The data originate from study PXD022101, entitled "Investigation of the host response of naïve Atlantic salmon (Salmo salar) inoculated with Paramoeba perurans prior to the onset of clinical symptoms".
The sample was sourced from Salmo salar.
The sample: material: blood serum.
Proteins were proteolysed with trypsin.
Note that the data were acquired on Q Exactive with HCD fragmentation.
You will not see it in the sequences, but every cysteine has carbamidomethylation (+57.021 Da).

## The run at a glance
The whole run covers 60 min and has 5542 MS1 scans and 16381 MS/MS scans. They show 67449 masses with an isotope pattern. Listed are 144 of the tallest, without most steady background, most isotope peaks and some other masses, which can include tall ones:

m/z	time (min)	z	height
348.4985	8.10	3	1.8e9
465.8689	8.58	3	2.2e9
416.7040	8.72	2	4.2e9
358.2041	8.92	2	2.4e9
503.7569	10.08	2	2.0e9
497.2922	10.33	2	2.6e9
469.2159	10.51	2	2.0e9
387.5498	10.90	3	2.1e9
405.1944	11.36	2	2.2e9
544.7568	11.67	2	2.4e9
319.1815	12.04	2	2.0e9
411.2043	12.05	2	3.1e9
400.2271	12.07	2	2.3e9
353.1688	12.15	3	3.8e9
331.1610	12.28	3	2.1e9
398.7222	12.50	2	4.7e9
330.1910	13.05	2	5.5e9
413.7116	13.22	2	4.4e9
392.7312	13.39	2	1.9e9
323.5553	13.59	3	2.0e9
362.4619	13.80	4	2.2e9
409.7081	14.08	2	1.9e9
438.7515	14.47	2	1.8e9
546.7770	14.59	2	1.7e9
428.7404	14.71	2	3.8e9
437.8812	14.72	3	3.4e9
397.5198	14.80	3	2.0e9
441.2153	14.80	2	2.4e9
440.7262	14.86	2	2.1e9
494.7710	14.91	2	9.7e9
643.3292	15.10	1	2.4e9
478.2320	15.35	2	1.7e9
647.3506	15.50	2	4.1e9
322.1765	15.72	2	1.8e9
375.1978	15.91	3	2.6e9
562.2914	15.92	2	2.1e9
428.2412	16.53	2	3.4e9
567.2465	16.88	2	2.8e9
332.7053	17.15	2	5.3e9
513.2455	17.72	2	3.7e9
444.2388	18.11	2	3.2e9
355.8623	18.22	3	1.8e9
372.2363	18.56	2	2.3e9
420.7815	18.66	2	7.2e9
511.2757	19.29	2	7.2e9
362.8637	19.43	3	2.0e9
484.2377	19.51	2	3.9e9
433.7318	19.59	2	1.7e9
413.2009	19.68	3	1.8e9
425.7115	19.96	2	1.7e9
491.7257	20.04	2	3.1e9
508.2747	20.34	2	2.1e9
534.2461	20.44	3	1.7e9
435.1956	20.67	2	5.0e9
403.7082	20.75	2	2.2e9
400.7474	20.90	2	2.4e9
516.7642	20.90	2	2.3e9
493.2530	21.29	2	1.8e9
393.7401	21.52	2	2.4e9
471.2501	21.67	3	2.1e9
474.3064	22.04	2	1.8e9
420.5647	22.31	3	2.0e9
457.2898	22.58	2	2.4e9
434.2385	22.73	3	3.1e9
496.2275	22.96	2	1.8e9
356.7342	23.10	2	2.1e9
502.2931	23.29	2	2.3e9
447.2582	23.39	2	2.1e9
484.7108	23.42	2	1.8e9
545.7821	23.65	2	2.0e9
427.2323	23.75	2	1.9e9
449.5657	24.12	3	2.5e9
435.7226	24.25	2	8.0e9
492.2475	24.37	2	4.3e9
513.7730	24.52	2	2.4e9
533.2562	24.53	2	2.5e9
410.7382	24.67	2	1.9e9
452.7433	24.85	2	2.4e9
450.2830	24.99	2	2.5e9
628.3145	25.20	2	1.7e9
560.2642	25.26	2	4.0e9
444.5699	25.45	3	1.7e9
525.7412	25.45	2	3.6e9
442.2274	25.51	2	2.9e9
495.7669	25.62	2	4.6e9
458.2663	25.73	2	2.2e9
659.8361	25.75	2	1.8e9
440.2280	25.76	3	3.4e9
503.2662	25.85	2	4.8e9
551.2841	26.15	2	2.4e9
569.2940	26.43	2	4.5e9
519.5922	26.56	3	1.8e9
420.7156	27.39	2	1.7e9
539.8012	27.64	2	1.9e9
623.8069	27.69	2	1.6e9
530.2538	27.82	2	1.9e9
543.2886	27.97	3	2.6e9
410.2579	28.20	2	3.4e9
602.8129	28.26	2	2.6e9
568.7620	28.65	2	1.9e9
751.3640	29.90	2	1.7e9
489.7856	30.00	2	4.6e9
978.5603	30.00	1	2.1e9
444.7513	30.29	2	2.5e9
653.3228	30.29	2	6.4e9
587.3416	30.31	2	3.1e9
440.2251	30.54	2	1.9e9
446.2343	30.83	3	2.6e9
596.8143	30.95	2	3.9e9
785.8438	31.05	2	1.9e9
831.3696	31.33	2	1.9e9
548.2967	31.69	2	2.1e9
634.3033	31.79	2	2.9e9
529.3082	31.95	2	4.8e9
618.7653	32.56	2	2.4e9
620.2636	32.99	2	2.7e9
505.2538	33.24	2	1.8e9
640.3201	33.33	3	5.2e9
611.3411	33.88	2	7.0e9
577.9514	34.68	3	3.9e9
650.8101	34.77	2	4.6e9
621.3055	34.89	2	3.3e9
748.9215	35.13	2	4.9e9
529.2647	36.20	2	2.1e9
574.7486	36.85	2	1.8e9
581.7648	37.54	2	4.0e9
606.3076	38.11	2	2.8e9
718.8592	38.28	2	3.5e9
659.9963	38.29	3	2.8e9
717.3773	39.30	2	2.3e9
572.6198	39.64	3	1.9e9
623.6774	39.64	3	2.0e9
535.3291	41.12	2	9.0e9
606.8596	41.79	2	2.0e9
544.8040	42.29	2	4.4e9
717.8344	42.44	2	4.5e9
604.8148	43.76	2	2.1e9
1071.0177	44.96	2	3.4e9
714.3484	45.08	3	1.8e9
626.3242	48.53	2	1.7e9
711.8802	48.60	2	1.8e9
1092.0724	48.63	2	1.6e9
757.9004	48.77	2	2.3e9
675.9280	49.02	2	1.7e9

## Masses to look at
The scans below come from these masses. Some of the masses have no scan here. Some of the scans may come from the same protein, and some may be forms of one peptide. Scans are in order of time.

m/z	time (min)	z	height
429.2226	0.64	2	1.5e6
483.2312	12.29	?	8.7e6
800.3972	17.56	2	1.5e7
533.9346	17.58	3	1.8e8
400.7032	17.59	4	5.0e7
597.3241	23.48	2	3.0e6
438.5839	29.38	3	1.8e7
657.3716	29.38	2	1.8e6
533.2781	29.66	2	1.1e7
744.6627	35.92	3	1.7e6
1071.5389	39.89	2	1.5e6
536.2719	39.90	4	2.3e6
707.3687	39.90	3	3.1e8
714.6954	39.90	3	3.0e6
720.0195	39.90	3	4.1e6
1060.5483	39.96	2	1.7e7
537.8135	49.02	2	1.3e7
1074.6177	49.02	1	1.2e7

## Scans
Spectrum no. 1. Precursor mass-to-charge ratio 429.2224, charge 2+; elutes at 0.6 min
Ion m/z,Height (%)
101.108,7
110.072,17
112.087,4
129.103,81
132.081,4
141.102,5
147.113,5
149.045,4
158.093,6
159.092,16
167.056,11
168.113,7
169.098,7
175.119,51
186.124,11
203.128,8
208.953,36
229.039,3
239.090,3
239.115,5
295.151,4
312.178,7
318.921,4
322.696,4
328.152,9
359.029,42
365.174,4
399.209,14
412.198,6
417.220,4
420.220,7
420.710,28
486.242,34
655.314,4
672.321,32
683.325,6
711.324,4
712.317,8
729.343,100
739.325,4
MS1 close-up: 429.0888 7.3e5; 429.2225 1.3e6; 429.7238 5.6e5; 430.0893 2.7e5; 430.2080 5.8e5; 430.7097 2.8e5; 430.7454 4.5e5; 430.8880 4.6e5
Proposed peptide: KGWSSHR
Reliability: 99%
Source protein: Alpha-2-macroglobulin isoform X2 (LOC106612536, A0ABM3FAW6)
Matched peaks:
* 101.108 = a1
* 110.072 = Imm-H
* 112.087 = Imm-R-17
* 158.093 = y1-17
* 159.092 = Imm-W
* 168.113 = b2-18
* 169.098 = b2-17
* 175.119 = y1
* 186.124 = b2
* 295.151 = y2-17
* 312.178 = y2
* 328.152 = y5-17(2+)
* 365.174 = y6(2+)
* 399.209 = y3
* 420.220 = precursor-18(2+)
* 420.710 = precursor-17(2+)
* 486.242 = y4
* 672.321 = y5
* 683.325 = b6
* 712.317 = y6-17
* 729.343 = y6

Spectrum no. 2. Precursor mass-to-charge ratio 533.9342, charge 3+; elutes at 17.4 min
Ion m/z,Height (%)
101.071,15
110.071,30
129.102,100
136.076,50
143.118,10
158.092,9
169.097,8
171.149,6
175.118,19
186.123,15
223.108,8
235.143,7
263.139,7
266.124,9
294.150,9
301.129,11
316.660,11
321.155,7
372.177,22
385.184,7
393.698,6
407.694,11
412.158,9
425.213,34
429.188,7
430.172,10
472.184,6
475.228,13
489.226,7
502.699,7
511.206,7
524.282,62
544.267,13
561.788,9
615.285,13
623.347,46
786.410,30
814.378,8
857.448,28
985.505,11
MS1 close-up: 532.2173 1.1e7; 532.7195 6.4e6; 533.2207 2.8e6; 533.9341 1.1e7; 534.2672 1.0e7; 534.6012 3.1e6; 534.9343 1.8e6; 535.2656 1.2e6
Proposed peptide: GKEYHQAYVVSYR
Reliability: 99%
Source protein: a variant or close relative of Alpha-2-macroglobulin isoform X2 (LOC106612536, A0ABM3FAW6)
Matched peaks:
* 101.071 = Imm-Q
* 110.071 = Imm-H
* 136.076 = Imm-Y
* 158.092 = y1-17
* 169.097 = b2-17
* 175.118 = y1
* 186.123 = b2
* 235.143 = internal-YV-28
* 263.139 = internal-YV
* 266.124 = internal-HQ
* 301.129 = internal-YH
* 321.155 = y2-17
* 372.177 = b6(2+)
* 407.694 = b7(2+)
* 412.158 = internal-EYH-18
* 425.213 = y3
* 429.188 = internal-YHQ
* 430.172 = internal-EYH
* 489.226 = b8(2+)
* 524.282 = y4
* 561.788 = y9(2+)
* 615.285 = b5
* 623.347 = y5
* 786.410 = y6
* 814.378 = b7
* 857.448 = y7
* 985.505 = y8

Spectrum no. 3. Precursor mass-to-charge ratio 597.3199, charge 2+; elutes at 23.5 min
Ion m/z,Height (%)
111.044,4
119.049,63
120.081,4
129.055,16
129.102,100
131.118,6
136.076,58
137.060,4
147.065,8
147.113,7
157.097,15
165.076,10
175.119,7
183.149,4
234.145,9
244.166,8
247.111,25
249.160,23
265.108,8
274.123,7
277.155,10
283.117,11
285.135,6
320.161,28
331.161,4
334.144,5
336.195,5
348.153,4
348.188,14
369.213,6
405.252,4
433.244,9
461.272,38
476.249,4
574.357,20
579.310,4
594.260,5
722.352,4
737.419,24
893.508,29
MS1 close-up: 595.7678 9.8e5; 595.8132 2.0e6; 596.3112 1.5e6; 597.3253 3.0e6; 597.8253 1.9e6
Proposed peptide: KVMIKPYSPM
Reliability: 50%
Source protein: Alpha-2-macroglobulin isoform X2 (LOC106612536, A0ABM3FAW6), if the peptide is right
Matched peaks:
* 136.076 = Imm-Y
* 247.111 = y2
* 334.144 = y3
* 594.260 = y5
* 722.352 = y6

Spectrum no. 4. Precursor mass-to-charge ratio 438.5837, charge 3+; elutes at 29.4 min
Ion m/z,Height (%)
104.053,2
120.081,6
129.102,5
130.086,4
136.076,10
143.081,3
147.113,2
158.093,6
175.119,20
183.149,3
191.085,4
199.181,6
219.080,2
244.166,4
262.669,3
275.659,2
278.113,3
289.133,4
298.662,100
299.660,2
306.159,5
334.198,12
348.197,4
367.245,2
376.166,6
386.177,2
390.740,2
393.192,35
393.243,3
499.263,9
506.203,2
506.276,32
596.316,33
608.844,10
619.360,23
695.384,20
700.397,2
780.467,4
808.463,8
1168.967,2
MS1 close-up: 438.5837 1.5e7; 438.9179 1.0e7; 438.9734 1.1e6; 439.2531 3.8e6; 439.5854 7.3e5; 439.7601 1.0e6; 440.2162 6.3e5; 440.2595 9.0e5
Proposed peptide: PLRNDVLISMR
Reliability: 99%
Source protein: Alpha-2-macroglobulin isoform X2 (LOC106612536, A0ABM3FAW6)
Matched peaks:
* 104.053 = Imm-M
* 158.093 = y1-17
* 175.119 = y1
* 183.149 = a2
* 191.085 = internal-SM-28
* 219.080 = internal-SM
* 289.133 = y2-17
* 298.662 = b5(2+)
* 306.159 = y2
* 348.197 = b6(2+)
* 367.245 = b3
* 376.166 = y3-17
* 386.177 = internal-RND
* 393.192 = y3
* 499.263 = internal-LRND
* 506.276 = y4
* 596.316 = b5
* 608.844 = y10(2+)
* 619.360 = y5
* 695.384 = b6
* 808.463 = b7

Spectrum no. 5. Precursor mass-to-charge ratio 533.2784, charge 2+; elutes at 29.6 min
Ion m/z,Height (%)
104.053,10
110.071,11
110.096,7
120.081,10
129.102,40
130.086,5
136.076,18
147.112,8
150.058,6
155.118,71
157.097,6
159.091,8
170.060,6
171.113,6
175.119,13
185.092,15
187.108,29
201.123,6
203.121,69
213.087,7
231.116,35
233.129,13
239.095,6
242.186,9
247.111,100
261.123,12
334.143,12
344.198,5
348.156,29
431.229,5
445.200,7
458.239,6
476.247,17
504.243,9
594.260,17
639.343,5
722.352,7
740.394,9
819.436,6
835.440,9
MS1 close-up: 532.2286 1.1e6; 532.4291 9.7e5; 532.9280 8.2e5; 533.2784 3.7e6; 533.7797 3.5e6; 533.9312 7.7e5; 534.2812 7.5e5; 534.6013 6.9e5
Proposed peptide: VMIKPYSPM
Reliability: 99%
Source protein: Alpha-2-macroglobulin isoform X2 (LOC106612536, A0ABM3FAW6)
Matched peaks:
* 104.053 = Imm-M
* 136.076 = Imm-Y
* 150.058 = y1
* 157.097 = internal-SP-28
* 185.092 = internal-SP
* 203.121 = a2
* 231.116 = b2
* 233.129 = internal-PY-28
* 242.186 = internal-IK
* 247.111 = y2
* 261.123 = internal-PY
* 334.143 = y3
* 344.198 = b3
* 348.156 = internal-PYS
* 476.247 = internal-KPYS
* 594.260 = y5
* 722.352 = y6
* 819.436 = b7
* 835.440 = y7

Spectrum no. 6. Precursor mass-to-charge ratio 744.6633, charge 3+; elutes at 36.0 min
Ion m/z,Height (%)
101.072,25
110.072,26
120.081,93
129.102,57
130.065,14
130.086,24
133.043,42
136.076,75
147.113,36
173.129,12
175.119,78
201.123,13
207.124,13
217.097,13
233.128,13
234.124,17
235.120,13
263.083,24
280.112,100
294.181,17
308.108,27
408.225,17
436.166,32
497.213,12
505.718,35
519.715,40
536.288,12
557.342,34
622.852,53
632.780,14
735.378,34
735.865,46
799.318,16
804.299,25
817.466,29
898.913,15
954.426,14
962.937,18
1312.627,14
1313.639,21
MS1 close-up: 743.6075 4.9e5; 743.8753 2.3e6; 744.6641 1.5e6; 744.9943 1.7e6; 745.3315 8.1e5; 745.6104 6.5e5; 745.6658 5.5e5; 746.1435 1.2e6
Proposed peptide: no confident match

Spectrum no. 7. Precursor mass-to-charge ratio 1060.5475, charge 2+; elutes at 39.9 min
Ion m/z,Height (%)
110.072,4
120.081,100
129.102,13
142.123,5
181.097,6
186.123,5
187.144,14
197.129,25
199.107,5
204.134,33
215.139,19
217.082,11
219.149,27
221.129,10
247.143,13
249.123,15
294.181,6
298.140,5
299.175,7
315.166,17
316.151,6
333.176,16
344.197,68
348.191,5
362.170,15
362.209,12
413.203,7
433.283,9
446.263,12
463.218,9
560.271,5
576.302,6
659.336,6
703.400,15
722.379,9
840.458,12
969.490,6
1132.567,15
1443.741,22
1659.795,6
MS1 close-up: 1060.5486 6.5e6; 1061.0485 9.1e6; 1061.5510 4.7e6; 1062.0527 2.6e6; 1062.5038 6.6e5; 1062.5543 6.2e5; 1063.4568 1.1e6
Proposed peptide: LTFVDTPTIYEHGSIIEGK
Reliability: 99%
Source protein: Alpha-2-macroglobulin isoform X2 (LOC106612536, A0ABM3FAW6)
Matched peaks:
* 110.072 = Imm-H
* 120.081 = Imm-F
* 129.102 = y1-18
* 181.097 = internal-TP-18
* 186.123 = y2-18
* 187.144 = a2
* 197.129 = b2-18
* 199.107 = internal-TP
* 204.134 = y2
* 215.139 = b2
* 217.082 = internal-DT
* 219.149 = internal-FV-28
* 221.129 = internal-TF-28
* 247.143 = internal-FV
* 249.123 = internal-TF
* 315.166 = y3-18
* 316.151 = y3-17
* 333.176 = y3
* 344.197 = b3-18
* 348.191 = internal-TFV
* 362.170 = internal-FVD
* 362.209 = b3
* 413.203 = internal-VDTP
* 446.263 = y4
* 463.218 = internal-TFVD
* 576.302 = b5
* 659.336 = b6-18
* 703.400 = y7
* 722.379 = y13(2+)
* 840.458 = y8
* 969.490 = y9
* 1132.567 = y10
* 1443.741 = y13

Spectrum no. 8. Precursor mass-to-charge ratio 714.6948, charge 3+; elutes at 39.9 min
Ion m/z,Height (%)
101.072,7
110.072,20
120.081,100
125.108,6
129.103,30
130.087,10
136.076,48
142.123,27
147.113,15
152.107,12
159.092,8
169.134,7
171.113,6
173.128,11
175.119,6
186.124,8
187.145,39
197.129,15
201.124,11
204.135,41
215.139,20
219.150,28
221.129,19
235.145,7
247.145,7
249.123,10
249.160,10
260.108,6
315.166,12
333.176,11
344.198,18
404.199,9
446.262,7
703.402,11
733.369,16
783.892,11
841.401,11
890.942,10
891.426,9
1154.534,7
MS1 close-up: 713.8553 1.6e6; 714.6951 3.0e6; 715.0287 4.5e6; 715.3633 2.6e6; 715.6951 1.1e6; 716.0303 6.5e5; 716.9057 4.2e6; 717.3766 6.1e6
Against scan 7, this peptide measures about 21.98 Da heavier. Recurring here: scan 7's b2, y2, y3, y4 and y7. Moved by the same mass, divided by the ion's charge: that scan's y13(2+) to 733.369.
Proposed peptide: LTFVDTPTIYEHGSIIEGK, carrying a sodium ion in place of a proton (+21.982 Da) at an undetermined site
Reliability: 90%
Source protein: Alpha-2-macroglobulin isoform X2 (LOC106612536, A0ABM3FAW6)
Matched peaks:
* 110.072 = Imm-H
* 120.081 = Imm-F
* 129.103 = y1-18
* 130.087 = y1-17
* 136.076 = Imm-Y
* 147.113 = y1
* 173.128 = internal-SI-28
* 186.124 = y2-18
* 187.145 = a2
* 197.129 = b2-18
* 201.124 = internal-SI
* 204.135 = y2
* 215.139 = b2
* 219.150 = internal-FV-28
* 221.129 = internal-TF-28
* 247.145 = internal-FV
* 249.123 = internal-TF
* 315.166 = y3-18
* 333.176 = y3
* 344.198 = b3-18
* 446.262 = y4
* 703.402 = y7
* 733.369 = y13(2+)
* 783.892 = y14(2+)
* 841.401 = y15(2+)
* 890.942 = y16(2+)

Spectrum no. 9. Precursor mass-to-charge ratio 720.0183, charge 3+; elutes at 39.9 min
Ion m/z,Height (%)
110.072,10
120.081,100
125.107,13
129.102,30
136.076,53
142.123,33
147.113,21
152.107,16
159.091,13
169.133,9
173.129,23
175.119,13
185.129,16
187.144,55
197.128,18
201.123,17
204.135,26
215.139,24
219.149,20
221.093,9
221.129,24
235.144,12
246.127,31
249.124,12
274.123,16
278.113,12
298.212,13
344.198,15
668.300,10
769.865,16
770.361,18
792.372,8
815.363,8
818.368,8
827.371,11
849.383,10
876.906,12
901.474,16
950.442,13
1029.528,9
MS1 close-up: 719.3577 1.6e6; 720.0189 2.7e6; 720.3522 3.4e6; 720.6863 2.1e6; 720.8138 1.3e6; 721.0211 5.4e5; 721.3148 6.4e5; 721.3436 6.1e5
Proposed peptide: LTFVDTPTIYEHGSIIEGK with a calcium ion in place of two protons (+37.947 Da); the site is not settled
Reliability: 40%
Source protein: Alpha-2-macroglobulin isoform X2 (LOC106612536, A0ABM3FAW6), if the peptide is right
Matched peaks:
* 110.072 = Imm-H
* 120.081 = Imm-F
* 129.102 = y1-18
* 136.076 = Imm-Y
* 147.113 = y1
* 173.129 = internal-SI-28
* 187.144 = a2
* 197.128 = b2-18
* 201.123 = internal-SI
* 204.135 = y2
* 215.139 = b2
* 221.129 = internal-TF-28
* 249.124 = internal-TF
* 344.198 = b3-18
* 849.383 = y15(2+)

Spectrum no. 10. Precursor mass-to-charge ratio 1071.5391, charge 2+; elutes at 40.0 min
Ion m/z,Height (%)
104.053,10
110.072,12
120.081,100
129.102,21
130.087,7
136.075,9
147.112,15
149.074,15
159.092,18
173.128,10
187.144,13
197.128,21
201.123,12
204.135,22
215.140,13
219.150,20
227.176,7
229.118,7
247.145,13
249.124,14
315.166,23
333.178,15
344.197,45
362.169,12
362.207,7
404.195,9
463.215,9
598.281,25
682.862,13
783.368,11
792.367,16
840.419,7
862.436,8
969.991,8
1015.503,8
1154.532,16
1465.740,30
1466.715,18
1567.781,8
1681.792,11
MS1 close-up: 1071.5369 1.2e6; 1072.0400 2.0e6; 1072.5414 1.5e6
Same neutral mass as scan 8, at another charge and at about the same time. Shared peaks include that scan's b2, y1, y2 and y3.
Proposed peptide: LTFVDTPTIYEHGSIIEGK with a sodium ion in place of a proton (+21.982 Da); the site is not settled
Reliability: 90%
Source protein: Alpha-2-macroglobulin isoform X2 (LOC106612536, A0ABM3FAW6)
Matched peaks:
* 110.072 = Imm-H
* 120.081 = Imm-F
* 129.102 = y1-18
* 130.087 = y1-17
* 136.075 = Imm-Y
* 147.112 = y1
* 173.128 = internal-SI-28
* 187.144 = a2
* 197.128 = b2-18
* 201.123 = internal-SI
* 204.135 = y2
* 215.140 = b2
* 219.150 = internal-FV-28
* 227.176 = internal-II
* 247.145 = internal-FV
* 249.124 = internal-TF
* 315.166 = y3-18
* 333.178 = y3
* 344.197 = b3-18
* 362.169 = internal-FVD
* 362.207 = b3
* 783.368 = b14-18(2+)
* 792.367 = b14(2+)
* 969.991 = b17(2+)
* 1154.532 = y10
* 1465.740 = y13
* 1681.792 = y15

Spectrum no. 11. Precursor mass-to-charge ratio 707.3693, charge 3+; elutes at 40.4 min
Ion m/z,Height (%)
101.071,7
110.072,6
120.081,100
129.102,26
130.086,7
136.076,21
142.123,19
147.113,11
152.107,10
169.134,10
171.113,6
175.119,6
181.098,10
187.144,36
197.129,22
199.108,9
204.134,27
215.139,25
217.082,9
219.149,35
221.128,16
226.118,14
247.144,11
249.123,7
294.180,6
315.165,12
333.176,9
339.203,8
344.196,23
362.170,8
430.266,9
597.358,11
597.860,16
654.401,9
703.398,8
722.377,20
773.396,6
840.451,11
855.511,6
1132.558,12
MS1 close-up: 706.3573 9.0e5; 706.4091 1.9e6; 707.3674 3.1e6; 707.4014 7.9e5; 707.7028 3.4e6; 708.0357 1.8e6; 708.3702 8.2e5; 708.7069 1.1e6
Same neutral mass as scan 7, in a different charge state. Recurring here: that scan's b2, y2, y3, y7, y8, y10 and y13(2+).
Proposed peptide: LTFVDTPTIYEHGSIIEGK
Reliability: 90%
Source protein: Alpha-2-macroglobulin isoform X2 (LOC106612536, A0ABM3FAW6)
Matched peaks:
* 110.072 = Imm-H
* 120.081 = Imm-F
* 129.102 = y1-18
* 130.086 = y1-17
* 136.076 = Imm-Y
* 147.113 = y1
* 171.113 = internal-TP-28
* 181.098 = internal-TP-18
* 187.144 = a2
* 197.129 = b2-18
* 199.108 = internal-TP
* 204.134 = y2
* 215.139 = b2
* 217.082 = internal-DT
* 219.149 = internal-FV-28
* 221.128 = internal-TF-28
* 247.144 = internal-FV
* 249.123 = internal-TF
* 315.165 = y3-18
* 333.176 = y3
* 344.196 = b3-18
* 362.170 = internal-FVD
* 703.398 = y7
* 722.377 = y13(2+)
* 840.451 = y8
* 1132.558 = y10

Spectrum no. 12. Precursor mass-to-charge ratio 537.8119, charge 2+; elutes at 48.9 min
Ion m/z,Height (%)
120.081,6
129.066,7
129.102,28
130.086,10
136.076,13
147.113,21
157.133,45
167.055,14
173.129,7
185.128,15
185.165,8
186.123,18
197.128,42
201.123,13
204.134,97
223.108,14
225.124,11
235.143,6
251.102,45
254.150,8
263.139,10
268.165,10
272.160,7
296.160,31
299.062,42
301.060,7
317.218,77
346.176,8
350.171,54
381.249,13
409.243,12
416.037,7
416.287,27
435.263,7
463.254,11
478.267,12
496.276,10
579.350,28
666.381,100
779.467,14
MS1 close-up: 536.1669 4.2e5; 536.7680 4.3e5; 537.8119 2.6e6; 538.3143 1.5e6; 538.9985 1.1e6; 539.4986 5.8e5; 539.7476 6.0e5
Proposed peptide: [Gln->pyro-Glu]-QIALSYVIGK
Reliability: 99%
Source protein: Alpha-2-macroglobulin isoform X2 (LOC106612536, A0ABM3FAW6)
Matched peaks:
* 129.102 = y1-18
* 130.086 = y1-17
* 136.076 = Imm-Y
* 147.113 = y1
* 157.133 = internal-IA-28
* 173.129 = internal-LS-28
* 185.128 = internal-IA
* 186.123 = y2-18
* 197.128 = a2
* 201.123 = internal-LS
* 204.134 = y2
* 223.108 = internal-SY-28
* 225.124 = b2
* 235.143 = internal-YV-28
* 251.102 = internal-SY
* 254.150 = internal-ALS-18
* 263.139 = internal-YV
* 268.165 = a3
* 272.160 = internal-ALS
* 296.160 = b3
* 317.218 = y3
* 350.171 = internal-SYV
* 381.249 = a4
* 409.243 = b4
* 416.287 = y4
* 463.254 = internal-LSYV
* 478.267 = b5-18
* 496.276 = b5
* 579.350 = y5
* 666.381 = y6
* 779.467 = y7

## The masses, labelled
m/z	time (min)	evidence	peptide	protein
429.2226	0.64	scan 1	KGWSSHR	Alpha-2-macroglobulin isoform X2 (A0ABM3FAW6)
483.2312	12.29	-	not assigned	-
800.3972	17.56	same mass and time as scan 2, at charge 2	GKEYHQAYVVSYR	a variant or close relative of Alpha-2-macroglobulin isoform X2 (A0ABM3FAW6)
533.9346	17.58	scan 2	GKEYHQAYVVSYR	a variant or close relative of Alpha-2-macroglobulin isoform X2 (A0ABM3FAW6)
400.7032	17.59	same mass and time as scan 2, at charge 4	GKEYHQAYVVSYR	a variant or close relative of Alpha-2-macroglobulin isoform X2 (A0ABM3FAW6)
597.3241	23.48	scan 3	KVMIKPYSPM (uncertain)	Alpha-2-macroglobulin isoform X2 (A0ABM3FAW6), if the peptide is right
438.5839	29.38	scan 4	PLRNDVLISMR	Alpha-2-macroglobulin isoform X2 (A0ABM3FAW6)
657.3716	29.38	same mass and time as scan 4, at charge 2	PLRNDVLISMR	Alpha-2-macroglobulin isoform X2 (A0ABM3FAW6)
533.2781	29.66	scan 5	VMIKPYSPM	Alpha-2-macroglobulin isoform X2 (A0ABM3FAW6)
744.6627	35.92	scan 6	not assigned	-
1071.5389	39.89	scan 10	LTFVDTPTIYEHGSIIEGK with a sodium ion in place of a proton (+21.982 Da); the site is not settled	Alpha-2-macroglobulin isoform X2 (A0ABM3FAW6)
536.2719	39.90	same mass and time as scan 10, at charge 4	LTFVDTPTIYEHGSIIEGK plus a sodium ion in place of a proton (+21.982 Da), site not determined	Alpha-2-macroglobulin isoform X2 (A0ABM3FAW6)
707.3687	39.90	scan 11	LTFVDTPTIYEHGSIIEGK	Alpha-2-macroglobulin isoform X2 (A0ABM3FAW6)
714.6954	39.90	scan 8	LTFVDTPTIYEHGSIIEGK plus a sodium ion in place of a proton (+21.982 Da), site not determined	Alpha-2-macroglobulin isoform X2 (A0ABM3FAW6)
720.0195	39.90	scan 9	LTFVDTPTIYEHGSIIEGK with a calcium ion in place of two protons (+37.947 Da); the site is not settled (only a guess)	Alpha-2-macroglobulin isoform X2 (A0ABM3FAW6), if the peptide is right
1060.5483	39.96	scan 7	LTFVDTPTIYEHGSIIEGK	Alpha-2-macroglobulin isoform X2 (A0ABM3FAW6)
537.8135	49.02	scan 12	[Gln->pyro-Glu]-QIALSYVIGK	Alpha-2-macroglobulin isoform X2 (A0ABM3FAW6)
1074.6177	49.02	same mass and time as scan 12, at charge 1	[Gln->pyro-Glu]-QIALSYVIGK	Alpha-2-macroglobulin isoform X2 (A0ABM3FAW6)

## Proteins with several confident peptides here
- Scans 1, 2, 4, 5, 7, 8, 10, 11 and 12: 6 peptides of Alpha-2-macroglobulin isoform X2 (LOC106612536, A0ABM3FAW6) or of its close relatives. Scans 3 and 9 may belong here too.